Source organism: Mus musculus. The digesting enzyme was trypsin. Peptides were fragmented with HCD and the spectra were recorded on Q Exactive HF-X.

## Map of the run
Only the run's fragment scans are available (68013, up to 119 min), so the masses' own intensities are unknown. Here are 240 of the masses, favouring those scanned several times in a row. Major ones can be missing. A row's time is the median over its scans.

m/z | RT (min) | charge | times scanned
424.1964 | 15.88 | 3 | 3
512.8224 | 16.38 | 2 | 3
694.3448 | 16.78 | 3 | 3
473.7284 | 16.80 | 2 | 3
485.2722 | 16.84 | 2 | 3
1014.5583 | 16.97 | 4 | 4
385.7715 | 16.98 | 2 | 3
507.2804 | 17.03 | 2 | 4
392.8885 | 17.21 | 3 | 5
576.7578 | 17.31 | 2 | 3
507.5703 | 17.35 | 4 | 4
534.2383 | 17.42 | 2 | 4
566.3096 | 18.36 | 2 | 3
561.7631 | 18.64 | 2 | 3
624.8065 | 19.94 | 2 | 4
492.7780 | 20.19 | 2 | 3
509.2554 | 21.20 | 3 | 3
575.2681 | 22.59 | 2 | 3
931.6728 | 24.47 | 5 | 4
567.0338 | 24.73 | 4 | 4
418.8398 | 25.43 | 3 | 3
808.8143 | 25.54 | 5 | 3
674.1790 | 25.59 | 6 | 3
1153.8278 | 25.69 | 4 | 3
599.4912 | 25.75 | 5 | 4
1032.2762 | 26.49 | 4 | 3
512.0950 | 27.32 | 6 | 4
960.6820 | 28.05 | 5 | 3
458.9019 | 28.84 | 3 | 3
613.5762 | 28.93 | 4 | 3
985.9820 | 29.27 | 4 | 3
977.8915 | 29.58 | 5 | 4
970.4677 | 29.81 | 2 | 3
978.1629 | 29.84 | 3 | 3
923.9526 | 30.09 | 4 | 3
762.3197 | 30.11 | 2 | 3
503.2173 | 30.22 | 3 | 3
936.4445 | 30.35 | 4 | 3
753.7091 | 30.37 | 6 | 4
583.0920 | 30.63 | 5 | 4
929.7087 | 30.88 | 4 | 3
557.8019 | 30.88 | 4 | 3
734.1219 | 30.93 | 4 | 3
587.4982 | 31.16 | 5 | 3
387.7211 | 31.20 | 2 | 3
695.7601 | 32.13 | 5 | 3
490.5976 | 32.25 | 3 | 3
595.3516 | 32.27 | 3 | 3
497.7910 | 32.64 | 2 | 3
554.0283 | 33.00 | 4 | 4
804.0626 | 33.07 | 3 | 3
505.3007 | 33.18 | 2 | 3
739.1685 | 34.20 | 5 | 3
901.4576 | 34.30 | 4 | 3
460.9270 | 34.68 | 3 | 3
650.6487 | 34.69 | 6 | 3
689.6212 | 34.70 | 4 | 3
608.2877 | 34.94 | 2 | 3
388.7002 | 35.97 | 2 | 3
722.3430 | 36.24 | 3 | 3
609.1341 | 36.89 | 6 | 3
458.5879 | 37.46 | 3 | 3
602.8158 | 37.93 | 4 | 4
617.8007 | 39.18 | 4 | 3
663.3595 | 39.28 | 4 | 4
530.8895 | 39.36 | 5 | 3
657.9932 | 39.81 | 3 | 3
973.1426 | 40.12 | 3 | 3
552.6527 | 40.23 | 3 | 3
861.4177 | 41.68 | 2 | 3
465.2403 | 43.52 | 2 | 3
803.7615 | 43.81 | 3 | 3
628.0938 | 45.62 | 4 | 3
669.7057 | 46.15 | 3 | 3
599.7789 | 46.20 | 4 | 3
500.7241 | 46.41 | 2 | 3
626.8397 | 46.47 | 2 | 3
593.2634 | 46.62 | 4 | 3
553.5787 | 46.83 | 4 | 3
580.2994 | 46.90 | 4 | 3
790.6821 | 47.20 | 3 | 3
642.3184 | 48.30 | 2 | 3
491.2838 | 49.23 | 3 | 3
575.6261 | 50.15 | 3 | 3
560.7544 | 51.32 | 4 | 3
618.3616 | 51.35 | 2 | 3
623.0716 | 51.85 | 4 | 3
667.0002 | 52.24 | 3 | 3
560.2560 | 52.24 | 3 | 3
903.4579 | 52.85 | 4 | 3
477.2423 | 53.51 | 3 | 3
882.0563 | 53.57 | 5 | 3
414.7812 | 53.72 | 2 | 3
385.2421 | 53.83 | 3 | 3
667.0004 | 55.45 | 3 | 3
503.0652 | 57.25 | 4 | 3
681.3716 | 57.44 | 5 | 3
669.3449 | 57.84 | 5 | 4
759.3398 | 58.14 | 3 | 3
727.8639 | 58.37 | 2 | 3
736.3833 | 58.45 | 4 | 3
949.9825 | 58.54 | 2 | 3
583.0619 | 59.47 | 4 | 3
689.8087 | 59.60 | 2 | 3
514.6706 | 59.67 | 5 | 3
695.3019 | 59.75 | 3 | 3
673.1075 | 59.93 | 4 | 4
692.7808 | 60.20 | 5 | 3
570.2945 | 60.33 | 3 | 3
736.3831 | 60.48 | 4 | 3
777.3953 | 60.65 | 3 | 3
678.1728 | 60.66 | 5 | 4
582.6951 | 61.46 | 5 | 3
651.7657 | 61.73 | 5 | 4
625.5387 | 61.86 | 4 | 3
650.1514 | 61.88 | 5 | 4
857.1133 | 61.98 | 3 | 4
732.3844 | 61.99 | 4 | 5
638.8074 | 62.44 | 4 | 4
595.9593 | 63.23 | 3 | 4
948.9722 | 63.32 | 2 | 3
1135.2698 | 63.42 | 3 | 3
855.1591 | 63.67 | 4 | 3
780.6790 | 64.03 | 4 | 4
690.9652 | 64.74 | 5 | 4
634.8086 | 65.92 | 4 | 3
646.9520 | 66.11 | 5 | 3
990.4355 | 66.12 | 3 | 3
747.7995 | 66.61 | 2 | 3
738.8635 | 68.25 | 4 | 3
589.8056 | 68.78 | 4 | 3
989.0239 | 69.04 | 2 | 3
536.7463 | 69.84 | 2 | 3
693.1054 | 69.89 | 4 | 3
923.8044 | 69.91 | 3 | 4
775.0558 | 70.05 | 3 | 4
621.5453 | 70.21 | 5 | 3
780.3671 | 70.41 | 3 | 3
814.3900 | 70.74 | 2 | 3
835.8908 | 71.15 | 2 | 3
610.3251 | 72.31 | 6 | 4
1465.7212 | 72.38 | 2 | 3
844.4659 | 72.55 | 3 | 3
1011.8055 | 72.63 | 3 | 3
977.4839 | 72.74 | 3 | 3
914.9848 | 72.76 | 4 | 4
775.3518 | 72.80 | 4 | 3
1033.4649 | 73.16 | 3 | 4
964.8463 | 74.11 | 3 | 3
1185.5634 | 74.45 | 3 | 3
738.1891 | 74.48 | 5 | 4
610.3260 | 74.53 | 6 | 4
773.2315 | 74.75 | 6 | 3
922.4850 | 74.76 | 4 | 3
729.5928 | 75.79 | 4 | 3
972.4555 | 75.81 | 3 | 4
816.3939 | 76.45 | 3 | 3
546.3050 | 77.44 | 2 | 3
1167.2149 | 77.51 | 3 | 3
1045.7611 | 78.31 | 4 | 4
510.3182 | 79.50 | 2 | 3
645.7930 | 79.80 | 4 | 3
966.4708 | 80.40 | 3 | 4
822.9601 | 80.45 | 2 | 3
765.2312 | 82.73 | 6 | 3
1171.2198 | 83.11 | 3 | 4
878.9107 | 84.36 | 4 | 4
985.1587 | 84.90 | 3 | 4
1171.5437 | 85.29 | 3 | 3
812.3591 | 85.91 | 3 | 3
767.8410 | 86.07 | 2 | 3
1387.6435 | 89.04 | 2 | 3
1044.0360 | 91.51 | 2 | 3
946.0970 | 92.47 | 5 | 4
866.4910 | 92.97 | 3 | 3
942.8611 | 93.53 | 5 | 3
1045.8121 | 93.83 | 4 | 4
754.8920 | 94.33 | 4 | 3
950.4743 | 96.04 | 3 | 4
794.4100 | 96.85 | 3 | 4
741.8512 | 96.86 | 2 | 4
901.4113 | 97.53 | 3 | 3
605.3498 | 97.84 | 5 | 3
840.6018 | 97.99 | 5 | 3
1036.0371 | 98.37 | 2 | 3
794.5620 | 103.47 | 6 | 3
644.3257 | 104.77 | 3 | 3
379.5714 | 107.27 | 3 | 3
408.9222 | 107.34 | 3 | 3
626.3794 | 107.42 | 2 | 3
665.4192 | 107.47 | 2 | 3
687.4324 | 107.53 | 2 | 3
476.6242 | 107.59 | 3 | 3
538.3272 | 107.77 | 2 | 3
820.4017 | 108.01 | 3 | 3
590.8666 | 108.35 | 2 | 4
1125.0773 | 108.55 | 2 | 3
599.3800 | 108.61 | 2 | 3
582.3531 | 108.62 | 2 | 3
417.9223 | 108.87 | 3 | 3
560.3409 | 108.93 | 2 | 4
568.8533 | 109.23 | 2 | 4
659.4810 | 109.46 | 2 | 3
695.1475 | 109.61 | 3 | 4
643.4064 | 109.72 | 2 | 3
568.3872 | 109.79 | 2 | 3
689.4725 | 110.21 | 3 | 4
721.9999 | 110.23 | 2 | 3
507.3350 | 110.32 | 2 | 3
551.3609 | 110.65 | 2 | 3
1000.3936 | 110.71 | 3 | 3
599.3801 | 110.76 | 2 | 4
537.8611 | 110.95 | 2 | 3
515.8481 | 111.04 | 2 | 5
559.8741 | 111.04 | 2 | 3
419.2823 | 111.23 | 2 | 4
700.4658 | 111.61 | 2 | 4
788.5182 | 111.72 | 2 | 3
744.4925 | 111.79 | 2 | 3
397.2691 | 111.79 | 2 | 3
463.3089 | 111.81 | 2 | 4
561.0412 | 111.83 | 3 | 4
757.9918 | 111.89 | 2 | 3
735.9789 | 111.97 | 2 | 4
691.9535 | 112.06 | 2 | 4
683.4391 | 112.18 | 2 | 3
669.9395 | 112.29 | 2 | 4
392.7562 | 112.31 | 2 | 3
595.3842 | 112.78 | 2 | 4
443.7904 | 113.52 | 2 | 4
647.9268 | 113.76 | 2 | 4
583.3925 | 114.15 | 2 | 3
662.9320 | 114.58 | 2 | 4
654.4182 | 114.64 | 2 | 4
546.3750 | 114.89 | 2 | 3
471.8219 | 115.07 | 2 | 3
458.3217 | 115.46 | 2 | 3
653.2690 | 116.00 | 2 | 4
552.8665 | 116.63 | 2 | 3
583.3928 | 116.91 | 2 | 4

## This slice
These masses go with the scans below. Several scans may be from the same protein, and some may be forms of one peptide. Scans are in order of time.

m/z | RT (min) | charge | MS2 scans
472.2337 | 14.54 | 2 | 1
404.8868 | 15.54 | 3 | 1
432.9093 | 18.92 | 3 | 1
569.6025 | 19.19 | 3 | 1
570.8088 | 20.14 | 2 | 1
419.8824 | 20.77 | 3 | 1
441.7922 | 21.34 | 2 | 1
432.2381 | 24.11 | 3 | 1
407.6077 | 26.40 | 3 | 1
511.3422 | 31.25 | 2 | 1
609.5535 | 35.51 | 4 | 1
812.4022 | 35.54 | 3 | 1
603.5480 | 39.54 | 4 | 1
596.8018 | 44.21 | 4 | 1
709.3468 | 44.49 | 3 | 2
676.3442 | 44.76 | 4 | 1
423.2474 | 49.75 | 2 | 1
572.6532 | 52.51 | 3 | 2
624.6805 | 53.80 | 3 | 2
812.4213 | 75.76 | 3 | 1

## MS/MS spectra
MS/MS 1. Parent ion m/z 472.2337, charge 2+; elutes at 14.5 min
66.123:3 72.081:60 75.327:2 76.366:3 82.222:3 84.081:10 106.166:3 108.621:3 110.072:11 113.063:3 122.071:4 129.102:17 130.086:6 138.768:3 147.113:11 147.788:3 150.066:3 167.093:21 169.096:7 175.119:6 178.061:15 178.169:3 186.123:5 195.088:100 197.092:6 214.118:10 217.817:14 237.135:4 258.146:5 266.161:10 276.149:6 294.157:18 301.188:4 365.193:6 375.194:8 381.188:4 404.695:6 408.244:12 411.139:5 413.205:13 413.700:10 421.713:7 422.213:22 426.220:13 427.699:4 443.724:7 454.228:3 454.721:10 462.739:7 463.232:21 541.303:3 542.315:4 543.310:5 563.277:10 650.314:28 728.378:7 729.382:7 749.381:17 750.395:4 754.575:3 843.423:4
Match: GHVSHGHGR [high]
From: Large ribosomal subunit protein uL15 (Rpl27a, P14115)
Explained peaks:
| m/z | ion |
|---|---|
| 72.081 | V immonium |
| 110.072 | H immonium |
| 167.093 | a2 |
| 175.119 | y1 |
| 195.088 | b2 |
| 237.135 | int. HV |
| 266.161 | a3 |
| 276.149 | b3-H2O |
| 294.157 | b3 |
| 375.194 | y7^2+ |
| 381.188 | b4 |
| 426.220 | y4 |
| 443.724 | y8^2+ |
| 463.232 | precursor-H2O^2+ |
| 563.277 | y5 |
| 650.314 | y6 |
| 749.381 | y7 |

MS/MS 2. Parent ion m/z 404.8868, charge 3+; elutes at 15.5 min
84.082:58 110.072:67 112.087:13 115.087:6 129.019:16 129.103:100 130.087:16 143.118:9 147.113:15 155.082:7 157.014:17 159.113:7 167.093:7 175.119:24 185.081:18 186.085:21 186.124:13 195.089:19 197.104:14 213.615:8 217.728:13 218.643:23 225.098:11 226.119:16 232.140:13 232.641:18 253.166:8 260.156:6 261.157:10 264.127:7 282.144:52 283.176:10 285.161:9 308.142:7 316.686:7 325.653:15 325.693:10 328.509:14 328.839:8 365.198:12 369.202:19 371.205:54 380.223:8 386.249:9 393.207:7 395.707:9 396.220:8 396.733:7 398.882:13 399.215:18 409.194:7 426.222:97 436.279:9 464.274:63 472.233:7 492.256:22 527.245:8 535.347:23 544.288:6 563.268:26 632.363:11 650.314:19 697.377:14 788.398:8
Against scan 1, the neutral mass is about 269.19 Da heavier. The peaks in common include that scan's y1, y4 and y6. Moved by the same mass: scan 1's b2 to 464.274 (b4 here).
Match: LRGHVSHGHGR [high]
From: Large ribosomal subunit protein uL15 (Rpl27a, P14115)
Explained peaks:
| m/z | ion |
|---|---|
| 110.072 | H immonium |
| 112.087 | R-NH3 immonium |
| 175.119 | y1 |
| 213.615 | y4^2+ |
| 232.140 | y2 |
| 232.641 | b4^2+ |
| 253.166 | b2-NH3 |
| 282.144 | y5^2+ |
| 316.686 | b6-H2O^2+ |
| 325.693 | b6^2+ |
| 369.202 | y3 |
| 398.882 | precursor-H2O^3+ |
| 399.215 | precursor-NH3^3+ |
| 409.194 | y4-NH3 |
| 426.222 | y4 |
| 436.279 | a4 |
| 464.274 | b4 |
| 472.233 | y9^2+ |
| 632.363 | b6-H2O |
| 650.314 | y6 |

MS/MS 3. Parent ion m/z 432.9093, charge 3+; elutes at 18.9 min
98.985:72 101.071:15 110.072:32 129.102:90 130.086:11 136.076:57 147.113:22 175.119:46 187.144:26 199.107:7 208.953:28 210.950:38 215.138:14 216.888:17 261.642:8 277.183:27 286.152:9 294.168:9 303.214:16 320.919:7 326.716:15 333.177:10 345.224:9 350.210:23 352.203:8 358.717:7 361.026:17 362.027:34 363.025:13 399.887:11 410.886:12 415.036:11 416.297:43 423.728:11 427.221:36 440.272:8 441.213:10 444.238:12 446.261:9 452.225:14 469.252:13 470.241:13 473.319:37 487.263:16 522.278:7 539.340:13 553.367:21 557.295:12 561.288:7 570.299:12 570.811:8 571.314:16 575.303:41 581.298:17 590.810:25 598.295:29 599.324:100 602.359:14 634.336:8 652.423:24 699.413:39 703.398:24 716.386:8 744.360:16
Match: VGMRHYHLKR [high]
From: Large ribosomal subunit protein uL15 (Rpl27a, P14115)
Explained peaks:
| m/z | ion |
|---|---|
| 110.072 | H immonium |
| 129.102 | a2 |
| 136.076 | Y immonium |
| 175.119 | y1 |
| 277.183 | y4^2+ |
| 303.214 | y2 |
| 358.717 | y5^2+ |
| 399.887 | y9^3+ |
| 416.297 | y3 |
| 441.213 | b7^2+ |
| 444.238 | b4 |
| 570.811 | y8^2+ |
| 581.298 | b5 |
| 590.810 | y9-NH3^2+ |
| 599.324 | y9^2+ |
| 744.360 | b6 |

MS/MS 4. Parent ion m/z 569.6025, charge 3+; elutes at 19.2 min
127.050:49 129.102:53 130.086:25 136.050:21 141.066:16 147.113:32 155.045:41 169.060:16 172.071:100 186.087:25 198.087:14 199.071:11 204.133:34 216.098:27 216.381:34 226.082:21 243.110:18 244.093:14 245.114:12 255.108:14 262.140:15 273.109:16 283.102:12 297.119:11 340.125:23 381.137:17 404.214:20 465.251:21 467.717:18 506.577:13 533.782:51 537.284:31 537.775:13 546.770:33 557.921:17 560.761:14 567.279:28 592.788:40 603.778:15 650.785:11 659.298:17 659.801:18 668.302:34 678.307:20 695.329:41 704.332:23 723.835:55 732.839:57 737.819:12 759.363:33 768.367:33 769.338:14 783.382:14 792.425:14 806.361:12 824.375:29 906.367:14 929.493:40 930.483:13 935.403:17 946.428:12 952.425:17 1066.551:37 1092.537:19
Match: GNAGGM[+15.9949]HHHRINFDK [high]
From: Large ribosomal subunit protein uL15 (Rpl27a, P14115)
Explained peaks:
| m/z | ion |
|---|---|
| 129.102 | y1-H2O |
| 130.086 | y1-NH3 |
| 147.113 | y1 |
| 155.045 | b2-NH3 |
| 172.071 | b2 |
| 186.087 | int. NA |
| 226.082 | b3-NH3 |
| 243.110 | b3 |
| 245.114 | y2-NH3 |
| 262.140 | y2 |
| 283.102 | b4-NH3 |
| 340.125 | b5-NH3 |
| 381.137 | b8-NH3^2+ |
| 465.251 | y7^2+ |
| 533.782 | y8^2+ |
| 695.329 | y11-H2O^2+ |
| 704.332 | y11^2+ |
| 723.835 | y12-H2O^2+ |
| 732.839 | y12^2+ |
| 759.363 | y13-H2O^2+ |
| 768.367 | y13^2+ |
| 929.493 | y7 |
| 1066.551 | y8 |

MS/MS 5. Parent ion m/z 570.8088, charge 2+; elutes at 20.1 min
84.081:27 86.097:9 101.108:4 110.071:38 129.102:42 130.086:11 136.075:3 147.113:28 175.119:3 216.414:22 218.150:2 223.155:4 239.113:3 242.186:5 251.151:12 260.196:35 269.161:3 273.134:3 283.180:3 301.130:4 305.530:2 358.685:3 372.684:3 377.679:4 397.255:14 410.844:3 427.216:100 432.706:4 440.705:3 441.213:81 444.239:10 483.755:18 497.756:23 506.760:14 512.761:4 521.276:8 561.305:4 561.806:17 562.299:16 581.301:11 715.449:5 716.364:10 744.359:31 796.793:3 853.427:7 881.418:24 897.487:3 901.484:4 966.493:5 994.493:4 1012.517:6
Compared with scan 3, the neutral mass is about 156.10 Da lighter. Recurring here: that scan's b4, b5, b6 and b7^2+. Shifted by that mass, divided by the ion's charge: that scan's y2 to 147.113 (y1 here), y3 to 260.196 (y2 here), y9^2+ to 521.276 (y8^2+ here).
Match: VGMRHYHLK [high]
From: Large ribosomal subunit protein uL15 (Rpl27a, P14115)
Explained peaks:
| m/z | ion |
|---|---|
| 84.081 | K-NH3 immonium |
| 86.097 | L/I immonium |
| 101.108 | K immonium |
| 110.071 | H immonium |
| 129.102 | a2 |
| 130.086 | y1-NH3 |
| 136.075 | Y immonium |
| 147.113 | y1 |
| 223.155 | int. HL-CO |
| 242.186 | y2-H2O |
| 251.151 | int. HL |
| 260.196 | y2 |
| 273.134 | int. HY-CO |
| 301.130 | int. HY |
| 372.684 | b6^2+ |
| 397.255 | y3 |
| 427.216 | b4-NH3 |
| 441.213 | b7^2+ |
| 444.239 | b4 |
| 497.756 | b8^2+ |
| 512.761 | y8-NH3^2+ |
| 521.276 | y8^2+ |
| 561.806 | precursor-H2O^2+ |
| 562.299 | precursor-NH3^2+ |
| 581.301 | b5 |
| 716.364 | a6 |
| 744.359 | b6 |
| 853.427 | a7 |
| 881.418 | b7 |
| 994.493 | b8 |

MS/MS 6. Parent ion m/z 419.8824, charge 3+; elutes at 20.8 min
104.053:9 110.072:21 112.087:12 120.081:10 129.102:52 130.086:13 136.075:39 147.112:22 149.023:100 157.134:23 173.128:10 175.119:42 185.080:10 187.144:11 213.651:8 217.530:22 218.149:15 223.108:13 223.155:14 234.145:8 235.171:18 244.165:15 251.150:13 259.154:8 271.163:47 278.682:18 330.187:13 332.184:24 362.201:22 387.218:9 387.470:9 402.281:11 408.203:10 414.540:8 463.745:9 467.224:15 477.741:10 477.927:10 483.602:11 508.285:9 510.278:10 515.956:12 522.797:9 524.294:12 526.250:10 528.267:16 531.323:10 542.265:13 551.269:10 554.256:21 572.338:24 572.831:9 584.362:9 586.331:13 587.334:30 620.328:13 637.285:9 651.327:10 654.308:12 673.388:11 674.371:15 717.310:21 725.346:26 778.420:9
Match: LRRDYSYER [high]
From: Protein PRRC2A (Prrc2a, Q7TSC1)
Explained peaks:
| m/z | ion |
|---|---|
| 112.087 | R-NH3 immonium |
| 136.075 | Y immonium |
| 175.119 | y1 |
| 213.651 | b3^2+ |
| 271.163 | b4^2+ |
| 467.224 | y3 |
| 477.741 | b7^2+ |
| 524.294 | b4-NH3 |
| 542.265 | b8^2+ |
| 554.256 | y4 |
| 717.310 | y5 |

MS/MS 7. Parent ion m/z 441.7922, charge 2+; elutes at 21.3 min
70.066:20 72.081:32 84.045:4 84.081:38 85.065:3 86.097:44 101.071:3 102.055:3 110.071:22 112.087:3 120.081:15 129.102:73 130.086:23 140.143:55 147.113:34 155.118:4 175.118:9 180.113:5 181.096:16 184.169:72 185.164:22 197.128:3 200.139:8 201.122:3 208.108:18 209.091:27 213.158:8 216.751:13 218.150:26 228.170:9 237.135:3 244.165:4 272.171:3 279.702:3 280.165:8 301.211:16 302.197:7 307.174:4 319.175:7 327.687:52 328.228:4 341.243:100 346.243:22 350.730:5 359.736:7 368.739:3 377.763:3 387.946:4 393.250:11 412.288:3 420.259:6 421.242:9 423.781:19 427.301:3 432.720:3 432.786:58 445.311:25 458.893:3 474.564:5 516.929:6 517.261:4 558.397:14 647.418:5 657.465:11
Match: QPVIVKAK [high]
From: Large ribosomal subunit protein uL15 (Rpl27a, P14115)
Explained peaks:
| m/z | ion |
|---|---|
| 70.066 | P immonium |
| 72.081 | V immonium |
| 84.045 | Q-NH3 immonium |
| 84.081 | K-NH3 immonium |
| 86.097 | L/I immonium |
| 101.071 | a1 |
| 129.102 | y1-H2O |
| 130.086 | y1-NH3 |
| 147.113 | y1 |
| 200.139 | y2-H2O |
| 201.122 | y2-NH3 |
| 208.108 | b2-H2O |
| 209.091 | b2-NH3 |
| 218.150 | y2 |
| 279.702 | y5^2+ |
| 307.174 | b3-H2O |
| 346.243 | y3 |
| 359.736 | b7-H2O^2+ |
| 368.739 | b7^2+ |
| 377.763 | y7^2+ |
| 412.288 | int. IVKA |
| 420.259 | b4-H2O |
| 421.242 | b4-NH3 |
| 427.301 | y4-H2O |
| 432.786 | precursor-H2O^2+ |
| 445.311 | y4 |
| 558.397 | y5 |
| 647.418 | b6-H2O |
| 657.465 | y6 |

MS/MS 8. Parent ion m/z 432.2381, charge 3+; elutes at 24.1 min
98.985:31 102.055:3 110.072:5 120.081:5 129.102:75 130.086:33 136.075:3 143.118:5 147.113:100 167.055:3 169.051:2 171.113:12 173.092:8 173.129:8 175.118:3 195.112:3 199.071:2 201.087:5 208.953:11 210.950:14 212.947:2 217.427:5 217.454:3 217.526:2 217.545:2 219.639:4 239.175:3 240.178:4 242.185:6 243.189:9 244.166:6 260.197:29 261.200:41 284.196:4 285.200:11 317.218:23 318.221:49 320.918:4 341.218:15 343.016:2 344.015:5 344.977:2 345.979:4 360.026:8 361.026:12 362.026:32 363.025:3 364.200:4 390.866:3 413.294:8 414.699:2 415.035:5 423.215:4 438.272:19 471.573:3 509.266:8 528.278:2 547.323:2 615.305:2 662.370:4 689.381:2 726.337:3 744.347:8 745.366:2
Match: KGTSPGSELPPPK [high]
From: Protein PRRC2A (Prrc2a, Q7TSC1)
Explained peaks:
| m/z | ion |
|---|---|
| 102.055 | E immonium |
| 129.102 | y1-H2O |
| 130.086 | y1-NH3 |
| 147.113 | y1 |
| 171.113 | y3^2+ |
| 219.639 | y4^2+ |
| 244.166 | y2 |
| 341.218 | y3 |
| 438.272 | y4 |
| 528.278 | b6 |
| 615.305 | b7 |
| 726.337 | b8-H2O |
| 744.347 | b8 |

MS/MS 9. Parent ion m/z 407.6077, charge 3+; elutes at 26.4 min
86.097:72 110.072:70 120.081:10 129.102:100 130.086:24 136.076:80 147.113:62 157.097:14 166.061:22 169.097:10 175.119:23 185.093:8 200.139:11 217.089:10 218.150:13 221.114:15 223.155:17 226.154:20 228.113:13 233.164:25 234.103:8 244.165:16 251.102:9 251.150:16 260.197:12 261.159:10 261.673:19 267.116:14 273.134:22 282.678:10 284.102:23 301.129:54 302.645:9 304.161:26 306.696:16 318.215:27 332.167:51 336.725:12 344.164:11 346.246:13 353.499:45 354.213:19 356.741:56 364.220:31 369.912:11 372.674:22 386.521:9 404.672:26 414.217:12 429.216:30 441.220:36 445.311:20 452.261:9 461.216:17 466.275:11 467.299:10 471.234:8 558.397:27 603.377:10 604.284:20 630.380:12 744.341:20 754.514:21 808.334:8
Compared with scan 7, this peptide measures about 338.23 Da heavier. Shared peaks include that scan's y1, y2, y3, y4 and y5.
Match: LPKQPVIVKAK [high]
From: Large ribosomal subunit protein uL15 (Rpl27a, P14115)
Explained peaks:
| m/z | ion |
|---|---|
| 86.097 | L/I immonium |
| 129.102 | y1-H2O |
| 130.086 | y1-NH3 |
| 147.113 | y1 |
| 200.139 | y2-H2O |
| 218.150 | y2 |
| 282.678 | b5^2+ |
| 346.246 | y3 |
| 369.912 | y10^3+ |
| 445.311 | y4 |
| 467.299 | b4 |
| 558.397 | y5 |
| 754.514 | y7 |
Apparently also in the isolation window: YHLGM[+15.9949]YHER/3 at m/z 407.85, with y1 175.119, b2 301.129, y2 304.161, y3 441.220, b4 471.234, y4 604.284, y6 808.334

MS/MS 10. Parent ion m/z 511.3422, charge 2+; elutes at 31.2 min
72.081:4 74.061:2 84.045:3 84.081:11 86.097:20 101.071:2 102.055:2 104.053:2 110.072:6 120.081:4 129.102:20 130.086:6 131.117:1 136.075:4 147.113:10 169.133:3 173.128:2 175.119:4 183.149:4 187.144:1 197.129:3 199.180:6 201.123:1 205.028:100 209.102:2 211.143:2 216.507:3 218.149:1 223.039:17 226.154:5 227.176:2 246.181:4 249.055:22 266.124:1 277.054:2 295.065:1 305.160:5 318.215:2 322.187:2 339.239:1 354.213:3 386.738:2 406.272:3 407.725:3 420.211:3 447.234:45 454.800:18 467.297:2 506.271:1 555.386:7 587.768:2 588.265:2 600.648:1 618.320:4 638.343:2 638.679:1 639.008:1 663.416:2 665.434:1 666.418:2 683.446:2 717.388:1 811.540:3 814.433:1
Against scan 9, the neutral mass is about 199.13 Da lighter. The peaks in common include scan 9's b4 and y1. Moved by the same mass: scan 9's y4 to 246.181 (y2 here), y7 to 555.386 (y5 here).
Match: LPKQPVIVK [high]
From: Large ribosomal subunit protein uL15 (Rpl27a, P14115)
Explained peaks:
| m/z | ion |
|---|---|
| 72.081 | V immonium |
| 84.045 | Q-NH3 immonium |
| 84.081 | K-NH3 immonium |
| 86.097 | L/I immonium |
| 101.071 | Q immonium |
| 129.102 | y1-H2O |
| 130.086 | y1-NH3 |
| 147.113 | y1 |
| 183.149 | a2 |
| 211.143 | b2 |
| 246.181 | y2 |
| 339.239 | b3 |
| 354.213 | int. PKQ |
| 406.272 | y7^2+ |
| 454.800 | y8^2+ |
| 467.297 | b4 |
| 555.386 | y5 |
| 663.416 | b6 |
| 666.418 | y6-NH3 |
| 683.446 | y6 |
| 811.540 | y7 |

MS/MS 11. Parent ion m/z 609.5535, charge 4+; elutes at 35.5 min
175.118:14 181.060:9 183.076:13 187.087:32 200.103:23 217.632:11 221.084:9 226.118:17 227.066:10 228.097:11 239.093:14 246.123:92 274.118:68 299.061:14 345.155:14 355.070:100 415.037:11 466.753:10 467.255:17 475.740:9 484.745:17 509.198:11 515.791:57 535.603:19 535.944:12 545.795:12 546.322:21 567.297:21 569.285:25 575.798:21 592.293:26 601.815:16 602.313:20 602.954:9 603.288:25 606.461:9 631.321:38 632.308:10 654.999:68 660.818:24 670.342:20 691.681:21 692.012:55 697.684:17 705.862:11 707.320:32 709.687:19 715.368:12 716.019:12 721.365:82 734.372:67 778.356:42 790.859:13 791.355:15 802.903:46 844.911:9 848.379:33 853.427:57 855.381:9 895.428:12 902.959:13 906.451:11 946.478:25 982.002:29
Match: SWAQASVTHGAHGDGGRASNLLSR [high]
From: Protein PRRC2A (Prrc2a, Q7TSC1)
Explained peaks:
| m/z | ion |
|---|---|
| 175.118 | y1 |
| 200.103 | int. AQ |
| 246.123 | a2 |
| 274.118 | b2 |
| 345.155 | b3 |
| 515.791 | y10^2+ |
| 535.603 | y16^3+ |
| 569.285 | y17^3+ |
| 601.815 | y12^2+ |
| 602.313 | y18^3+ |
| 631.321 | y19^3+ |
| 654.999 | y20^3+ |
| 670.342 | y13^2+ |
| 697.684 | y21^3+ |
| 705.862 | y14^2+ |
| 721.365 | y22^3+ |
| 734.372 | y15^2+ |
| 802.903 | y16^2+ |
| 844.911 | y17-NH3^2+ |
| 853.427 | y17^2+ |
| 902.959 | y18^2+ |
| 946.478 | y19^2+ |
| 982.002 | y20^2+ |

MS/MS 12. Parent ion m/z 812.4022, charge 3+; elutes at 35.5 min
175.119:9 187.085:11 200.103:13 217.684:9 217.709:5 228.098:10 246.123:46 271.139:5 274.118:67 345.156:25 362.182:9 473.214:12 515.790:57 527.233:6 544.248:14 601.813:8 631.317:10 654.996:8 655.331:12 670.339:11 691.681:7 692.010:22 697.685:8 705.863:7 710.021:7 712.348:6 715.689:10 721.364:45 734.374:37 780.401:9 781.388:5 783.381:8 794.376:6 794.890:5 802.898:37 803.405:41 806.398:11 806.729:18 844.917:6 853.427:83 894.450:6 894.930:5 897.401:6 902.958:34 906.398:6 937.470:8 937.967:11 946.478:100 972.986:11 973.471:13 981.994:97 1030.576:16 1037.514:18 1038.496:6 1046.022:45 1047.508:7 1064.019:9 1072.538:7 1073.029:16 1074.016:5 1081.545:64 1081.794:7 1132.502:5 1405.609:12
The same neutral mass as scan 11, in a different charge state and at about the same time. The peaks in common include that scan's y15^2+, y16^2+, y17^2+, y18^2+, y19^2+, y20^2+, y21^3+ and y22^3+.
Match: SWAQASVTHGAHGDGGRASNLLSR [high]
From: Protein PRRC2A (Prrc2a, Q7TSC1)
Explained peaks:
| m/z | ion |
|---|---|
| 175.119 | y1 |
| 200.103 | int. AQ |
| 246.123 | a2 |
| 271.139 | int. AQA |
| 274.118 | b2 |
| 345.156 | b3 |
| 473.214 | b4 |
| 515.790 | y10^2+ |
| 544.248 | b5 |
| 601.813 | y12^2+ |
| 670.339 | y13^2+ |
| 697.685 | y21^3+ |
| 705.863 | y14^2+ |
| 712.348 | b7-H2O |
| 721.364 | y22^3+ |
| 734.374 | y15^2+ |
| 802.898 | y16^2+ |
| 803.405 | y16^2+ isotope |
| 806.398 | precursor-H2O^3+ |
| 806.729 | precursor-NH3^3+ |
| 844.917 | y17-NH3^2+ |
| 853.427 | y17^2+ |
| 894.450 | y18-NH3^2+ |
| 902.958 | y18^2+ |
| 937.470 | y19-H2O^2+ |
| 937.967 | y19-NH3^2+ |
| 946.478 | y19^2+ |
| 972.986 | y20-H2O^2+ |
| 973.471 | y20-NH3^2+ |
| 981.994 | y20^2+ |
| 1030.576 | y10 |
| 1037.514 | y21-NH3^2+ |
| 1046.022 | y21^2+ |
| 1072.538 | y22-H2O^2+ |
| 1073.029 | y22-NH3^2+ |
| 1081.545 | y22^2+ |
| 1405.609 | b14 |

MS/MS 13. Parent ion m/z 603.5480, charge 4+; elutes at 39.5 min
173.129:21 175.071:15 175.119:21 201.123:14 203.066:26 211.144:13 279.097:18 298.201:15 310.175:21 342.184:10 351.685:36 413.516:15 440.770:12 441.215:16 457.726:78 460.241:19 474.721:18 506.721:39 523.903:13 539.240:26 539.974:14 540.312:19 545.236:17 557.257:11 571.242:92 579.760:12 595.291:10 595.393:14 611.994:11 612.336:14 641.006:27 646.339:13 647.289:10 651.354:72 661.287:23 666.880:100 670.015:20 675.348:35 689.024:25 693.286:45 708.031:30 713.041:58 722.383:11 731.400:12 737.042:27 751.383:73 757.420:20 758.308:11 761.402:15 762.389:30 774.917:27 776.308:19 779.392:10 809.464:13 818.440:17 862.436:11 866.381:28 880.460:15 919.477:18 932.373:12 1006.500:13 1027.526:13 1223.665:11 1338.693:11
Match: ERSDSGGSSSEPFERHAPPLLR [fairly high]
From: Protein PRRC2A (Prrc2a, Q7TSC1)
Explained peaks:
| m/z | ion |
|---|---|
| 175.119 | y1 |
| 298.201 | y5^2+ |
| 595.393 | y5 |
| 666.880 | y11^2+ |
| 731.400 | y12^2+ |
| 758.308 | b8-H2O |
| 774.917 | y13^2+ |
| 776.308 | b8 |
| 818.440 | y14^2+ |
| 932.373 | b10-H2O |
Apparently also in the isolation window: RRGHNEM[+15.9949]DEPM[+15.9949]FTQPLMYK/4 at m/z 603.78, with y2 310.175, y3 441.215, y5 651.354, y7 880.460, y8 1027.526

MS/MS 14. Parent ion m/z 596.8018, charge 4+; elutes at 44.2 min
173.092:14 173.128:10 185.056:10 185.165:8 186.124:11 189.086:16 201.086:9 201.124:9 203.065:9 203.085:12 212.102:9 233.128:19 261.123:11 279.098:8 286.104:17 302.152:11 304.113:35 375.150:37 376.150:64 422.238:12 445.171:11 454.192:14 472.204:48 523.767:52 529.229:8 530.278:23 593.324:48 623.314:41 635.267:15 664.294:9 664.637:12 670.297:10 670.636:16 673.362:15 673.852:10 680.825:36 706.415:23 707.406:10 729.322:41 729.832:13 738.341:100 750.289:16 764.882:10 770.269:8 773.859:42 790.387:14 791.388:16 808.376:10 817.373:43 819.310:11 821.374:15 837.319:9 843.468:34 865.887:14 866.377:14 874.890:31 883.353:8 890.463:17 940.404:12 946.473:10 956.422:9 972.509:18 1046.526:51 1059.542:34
Match: AENKGNDPNVSLVPKDGTGWASK [fairly high]
From: Protein PRRC2A (Prrc2a, Q7TSC1)
Explained peaks:
| m/z | ion |
|---|---|
| 173.092 | a2 |
| 201.086 | b2 |
| 523.767 | y10^2+ |
| 530.278 | y5-H2O |
| 673.362 | y13^2+ |
| 729.322 | b7 |
| 821.374 | y8 |
| 940.404 | b9 |
| 1046.526 | y10 |
Apparently also in the isolation window: TSDAPYDSADDWSEHISSSGKK/4 at m/z 596.51, with b2 189.086, b3 304.113, b4 375.150, b5 472.204, y6 593.324, b6 635.267, b7 750.289, y8 843.468, y9 972.509, y10 1059.542

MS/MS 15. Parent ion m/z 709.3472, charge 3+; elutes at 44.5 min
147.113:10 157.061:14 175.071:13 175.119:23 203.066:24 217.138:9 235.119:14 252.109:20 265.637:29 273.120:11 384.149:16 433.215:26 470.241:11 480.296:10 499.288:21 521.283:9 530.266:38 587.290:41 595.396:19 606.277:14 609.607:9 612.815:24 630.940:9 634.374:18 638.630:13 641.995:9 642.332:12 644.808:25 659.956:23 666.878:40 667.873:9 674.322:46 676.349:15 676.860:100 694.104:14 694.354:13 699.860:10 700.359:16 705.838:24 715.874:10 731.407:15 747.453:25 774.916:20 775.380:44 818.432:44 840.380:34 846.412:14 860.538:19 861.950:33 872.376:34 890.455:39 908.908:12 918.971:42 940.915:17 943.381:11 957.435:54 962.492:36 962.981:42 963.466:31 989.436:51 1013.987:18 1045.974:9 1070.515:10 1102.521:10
Against scan 13, the neutral mass is about 285.14 Da lighter. The peaks in common include scan 13's y1, y5, y11^2+, y12^2+, y13^2+ and y14^2+.
Match: SDSGGSSSEPFERHAPPLLR [high]
From: Protein PRRC2A (Prrc2a, Q7TSC1)
Explained peaks:
| m/z | ion |
|---|---|
| 175.071 | a2 |
| 175.119 | y1 |
| 203.066 | b2 |
| 480.296 | y8^2+ |
| 595.396 | y5 |
| 641.995 | y18^3+ |
| 642.332 | y18^3+ isotope |
| 666.878 | y11^2+ |
| 731.407 | y12^2+ |
| 774.916 | y13^2+ |
| 818.432 | y14^2+ |
| 861.950 | y15^2+ |
| 890.455 | y16^2+ |
| 918.971 | y17^2+ |
| 962.492 | y18^2+ |

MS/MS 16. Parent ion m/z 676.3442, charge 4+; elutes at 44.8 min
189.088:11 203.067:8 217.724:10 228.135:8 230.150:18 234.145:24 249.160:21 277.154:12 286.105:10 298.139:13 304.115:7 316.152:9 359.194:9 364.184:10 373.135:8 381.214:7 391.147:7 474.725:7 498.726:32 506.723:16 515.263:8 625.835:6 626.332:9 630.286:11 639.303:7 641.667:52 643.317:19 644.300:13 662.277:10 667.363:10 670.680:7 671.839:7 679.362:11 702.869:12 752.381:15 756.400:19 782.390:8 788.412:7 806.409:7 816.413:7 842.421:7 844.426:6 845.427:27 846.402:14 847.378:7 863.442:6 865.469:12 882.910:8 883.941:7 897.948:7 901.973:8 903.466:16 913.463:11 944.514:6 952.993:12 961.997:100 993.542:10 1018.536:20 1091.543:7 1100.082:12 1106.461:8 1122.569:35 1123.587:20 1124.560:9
Match: TSDSLYLPTIERPHLHQHVEDSK [fairly high]
From: Leucine-rich repeat and calponin homology domain-containing protein 1 (Lrch1, P62046)
Explained peaks:
| m/z | ion |
|---|---|
| 189.088 | b2 |
| 234.145 | y2 |
| 286.105 | b3-H2O |
| 298.139 | int. DSL-H2O |
| 304.115 | b3 |
| 316.152 | int. DSL |
| 364.184 | int. SLY |
| 373.135 | b4-H2O |
| 391.147 | b4 |
| 641.667 | y16^3+ |
| 671.839 | precursor-H2O^4+ |
| 679.362 | y17^3+ |
| 806.409 | y13^2+ |
| 913.463 | y15^2+ |
| 952.993 | y16-H2O^2+ |
| 961.997 | y16^2+ |
| 1018.536 | y17^2+ |
| 1100.082 | y18^2+ |
Apparently also in the isolation window: TKEQILEEFSK/2 at m/z 676.36, with b2 230.150, b3 359.194, y3 381.214, y5 639.303, y6 752.381, y7 865.469, y9 1122.569

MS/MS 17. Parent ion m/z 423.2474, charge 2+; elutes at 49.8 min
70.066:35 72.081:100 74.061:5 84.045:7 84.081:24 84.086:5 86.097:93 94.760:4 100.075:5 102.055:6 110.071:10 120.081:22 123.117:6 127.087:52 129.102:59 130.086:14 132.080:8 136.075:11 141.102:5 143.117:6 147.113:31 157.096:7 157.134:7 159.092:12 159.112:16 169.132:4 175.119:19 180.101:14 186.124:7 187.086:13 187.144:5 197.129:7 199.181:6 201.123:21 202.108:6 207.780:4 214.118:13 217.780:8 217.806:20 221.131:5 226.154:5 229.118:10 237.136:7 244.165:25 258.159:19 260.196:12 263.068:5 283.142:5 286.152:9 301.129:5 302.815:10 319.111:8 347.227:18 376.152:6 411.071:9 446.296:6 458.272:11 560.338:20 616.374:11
Match: VWNVSLK [high]
From: E3 ubiquitin-protein ligase TRIM7 (Trim7, Q923T7)
Explained peaks:
| m/z | ion |
|---|---|
| 72.081 | V immonium |
| 84.081 | K-NH3 immonium |
| 86.097 | L/I immonium |
| 129.102 | y1-H2O |
| 130.086 | y1-NH3 |
| 147.113 | y1 |
| 159.092 | W immonium |
| 258.159 | a2 |
| 260.196 | y2 |
| 286.152 | b2 |
| 347.227 | y3 |
| 446.296 | y4 |
| 560.338 | y5 |

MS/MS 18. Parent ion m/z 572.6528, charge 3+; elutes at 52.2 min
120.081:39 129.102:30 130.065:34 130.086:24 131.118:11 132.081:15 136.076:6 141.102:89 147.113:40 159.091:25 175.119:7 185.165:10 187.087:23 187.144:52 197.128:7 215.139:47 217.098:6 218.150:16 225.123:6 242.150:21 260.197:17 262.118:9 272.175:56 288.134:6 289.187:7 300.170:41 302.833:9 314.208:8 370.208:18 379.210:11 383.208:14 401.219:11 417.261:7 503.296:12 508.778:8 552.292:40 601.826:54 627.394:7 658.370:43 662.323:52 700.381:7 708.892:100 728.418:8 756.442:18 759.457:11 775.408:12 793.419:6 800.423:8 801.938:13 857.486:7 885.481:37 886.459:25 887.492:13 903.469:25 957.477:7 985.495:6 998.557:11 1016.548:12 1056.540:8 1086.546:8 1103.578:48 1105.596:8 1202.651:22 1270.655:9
Match: LWTLVSEQTRVNAAK [high]
From: Large ribosomal subunit protein uL15 (Rpl27a, P14115)
Explained peaks:
| m/z | ion |
|---|---|
| 129.102 | y1-H2O |
| 130.086 | y1-NH3 |
| 147.113 | y1 |
| 159.091 | W immonium |
| 187.144 | int. TL-CO |
| 197.128 | int. TL-H2O |
| 215.139 | int. TL |
| 218.150 | y2 |
| 272.175 | a2 |
| 288.134 | int. WT |
| 289.187 | y3 |
| 300.170 | b2 |
| 314.208 | int. TLV |
| 383.208 | b3-H2O |
| 401.219 | b3 |
| 508.778 | y9^2+ |
| 552.292 | y10^2+ |
| 601.826 | y11^2+ |
| 658.370 | y12^2+ |
| 700.381 | y13-NH3^2+ |
| 708.892 | y13^2+ |
| 793.419 | y14-NH3^2+ |
| 801.938 | y14^2+ |
| 1016.548 | y9 |
| 1086.546 | y10-NH3 |
| 1103.578 | y10 |
| 1202.651 | y11 |

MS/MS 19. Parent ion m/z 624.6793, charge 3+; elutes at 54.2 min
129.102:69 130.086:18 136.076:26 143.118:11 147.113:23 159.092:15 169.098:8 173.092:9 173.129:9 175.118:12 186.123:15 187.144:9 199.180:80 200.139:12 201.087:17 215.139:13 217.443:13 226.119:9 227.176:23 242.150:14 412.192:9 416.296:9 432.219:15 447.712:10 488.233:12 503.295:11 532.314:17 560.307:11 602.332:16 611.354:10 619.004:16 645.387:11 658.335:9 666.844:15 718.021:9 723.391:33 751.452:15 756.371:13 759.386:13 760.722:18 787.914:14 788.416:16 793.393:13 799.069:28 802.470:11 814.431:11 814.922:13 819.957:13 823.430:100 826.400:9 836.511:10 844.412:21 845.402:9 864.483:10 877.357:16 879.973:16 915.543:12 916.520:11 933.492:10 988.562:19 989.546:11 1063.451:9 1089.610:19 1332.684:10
Match: IIAELNETWEEKLRK [high]
From: Kinesin-like protein KIF1C (Kif1c, O35071) (or a close relative)
Explained peaks:
| m/z | ion |
|---|---|
| 129.102 | y1-H2O |
| 130.086 | y1-NH3 |
| 147.113 | y1 |
| 159.092 | W immonium |
| 173.092 | int. AE-CO |
| 199.180 | a2 |
| 200.139 | y3-NH3^2+ |
| 201.087 | int. AE |
| 227.176 | b2 |
| 416.296 | y3 |
| 619.004 | precursor-NH3^3+ |
| 658.335 | y10-NH3^2+ |
| 666.844 | y10^2+ |
| 723.391 | y11^2+ |
| 787.914 | y12^2+ |
| 788.416 | y12^2+ isotope |
| 802.470 | y6 |
| 814.431 | y13-H2O^2+ |
| 814.922 | y13-NH3^2+ |
| 823.430 | y13^2+ |
| 879.973 | y14^2+ |
| 988.562 | y7 |
| 1089.610 | y8 |
| 1332.684 | y10 |

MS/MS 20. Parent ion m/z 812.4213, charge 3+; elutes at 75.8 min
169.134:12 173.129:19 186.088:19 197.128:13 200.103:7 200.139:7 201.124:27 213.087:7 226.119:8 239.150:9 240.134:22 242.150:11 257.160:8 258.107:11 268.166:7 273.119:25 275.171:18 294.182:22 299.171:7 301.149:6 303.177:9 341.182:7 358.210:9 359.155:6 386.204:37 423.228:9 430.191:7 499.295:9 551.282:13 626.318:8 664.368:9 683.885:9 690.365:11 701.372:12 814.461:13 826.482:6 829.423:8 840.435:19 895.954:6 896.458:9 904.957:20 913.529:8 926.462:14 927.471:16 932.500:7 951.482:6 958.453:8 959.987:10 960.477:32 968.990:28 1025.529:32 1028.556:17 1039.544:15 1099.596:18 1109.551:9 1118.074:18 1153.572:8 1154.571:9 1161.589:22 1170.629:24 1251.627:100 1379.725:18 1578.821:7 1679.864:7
Match: LSGQIQETAQKPDLDFLQEFK [high]
From: E3 ubiquitin-protein ligase TRIM7 (Trim7, Q923T7)
Explained peaks:
| m/z | ion |
|---|---|
| 173.129 | a2 |
| 186.088 | int. GQ |
| 200.103 | int. AQ |
| 201.124 | b2 |
| 213.087 | int. PD |
| 240.134 | b3-H2O |
| 242.150 | int. QI |
| 257.160 | int. QK |
| 258.107 | int. QE |
| 273.119 | int. SGQ |
| 294.182 | y2 |
| 299.171 | int. GQI |
| 301.149 | int. TAQ |
| 341.182 | int. KPD |
| 358.210 | a4 |
| 359.155 | int. QET |
| 386.204 | b4 |
| 423.228 | y3 |
| 430.191 | int. QETA |
| 551.282 | y4 |
| 626.318 | y10^2+ |
| 664.368 | y5 |
| 690.365 | y11^2+ |
| 840.435 | y14^2+ |
| 895.954 | y15-H2O^2+ |
| 896.458 | y15-H2O^2+ isotope |
| 904.957 | y15^2+ |
| 926.462 | y7 |
| 927.471 | y7 isotope |
| 959.987 | y16-H2O^2+ |
| 960.477 | y16-NH3^2+ |
| 968.990 | y16^2+ |
| 1025.529 | y17^2+ |
| 1039.544 | y8 |
| 1109.551 | y19-NH3^2+ |
| 1118.074 | y19^2+ |
| 1154.571 | y9 |
| 1161.589 | y20^2+ |
| 1251.627 | y10 |
| 1379.725 | y11 |
| 1578.821 | y13 |
| 1679.864 | y14 |

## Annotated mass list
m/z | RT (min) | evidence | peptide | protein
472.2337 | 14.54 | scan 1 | GHVSHGHGR | Rpl27a
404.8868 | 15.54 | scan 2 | LRGHVSHGHGR | Rpl27a
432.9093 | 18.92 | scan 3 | VGMRHYHLKR | Rpl27a
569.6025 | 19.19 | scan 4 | GNAGGM[+15.9949]HHHRINFDK | Rpl27a
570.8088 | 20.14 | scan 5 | VGMRHYHLK | Rpl27a
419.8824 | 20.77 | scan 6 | LRRDYSYER | Prrc2a
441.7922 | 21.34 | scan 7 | QPVIVKAK | Rpl27a
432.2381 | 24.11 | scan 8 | KGTSPGSELPPPK | Prrc2a
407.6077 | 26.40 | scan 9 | LPKQPVIVKAK | Rpl27a
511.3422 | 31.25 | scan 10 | LPKQPVIVK | Rpl27a
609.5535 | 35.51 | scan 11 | SWAQASVTHGAHGDGGRASNLLSR | Prrc2a
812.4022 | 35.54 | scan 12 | SWAQASVTHGAHGDGGRASNLLSR | Prrc2a
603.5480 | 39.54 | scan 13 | ERSDSGGSSSEPFERHAPPLLR | Prrc2a
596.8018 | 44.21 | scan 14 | AENKGNDPNVSLVPKDGTGWASK | Prrc2a
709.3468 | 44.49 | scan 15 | SDSGGSSSEPFERHAPPLLR | Prrc2a
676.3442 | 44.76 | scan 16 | TSDSLYLPTIERPHLHQHVEDSK | Lrch1
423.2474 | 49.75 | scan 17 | VWNVSLK | Trim7
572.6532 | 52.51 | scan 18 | LWTLVSEQTRVNAAK | Rpl27a
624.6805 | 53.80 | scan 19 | IIAELNETWEEKLRK | Kif1c (or a close relative)
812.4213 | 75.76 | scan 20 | LSGQIQETAQKPDLDFLQEFK | Trim7

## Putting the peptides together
- Scans 1, 2, 3, 4, 5, 7, 9, 10 and 18: 9 peptides of Large ribosomal subunit protein uL15 (Rpl27a, P14115). These scans cover residues 11-21, 33-47, 56-65, 78-92 and 117-127 of its 148 residues.
- Scans 6, 8, 11, 12, 13, 14 and 15: 6 peptides of Protein PRRC2A (Prrc2a, Q7TSC1). These scans cover residues 67-89, 141-164, 375-387, 757-778 and 1007-1015 of its 2158 residues.
- Scans 17 and 20: 2 peptides of E3 ubiquitin-protein ligase TRIM7 (Trim7, Q923T7). These scans cover residues 265-285 and 310-316 of its 510 residues.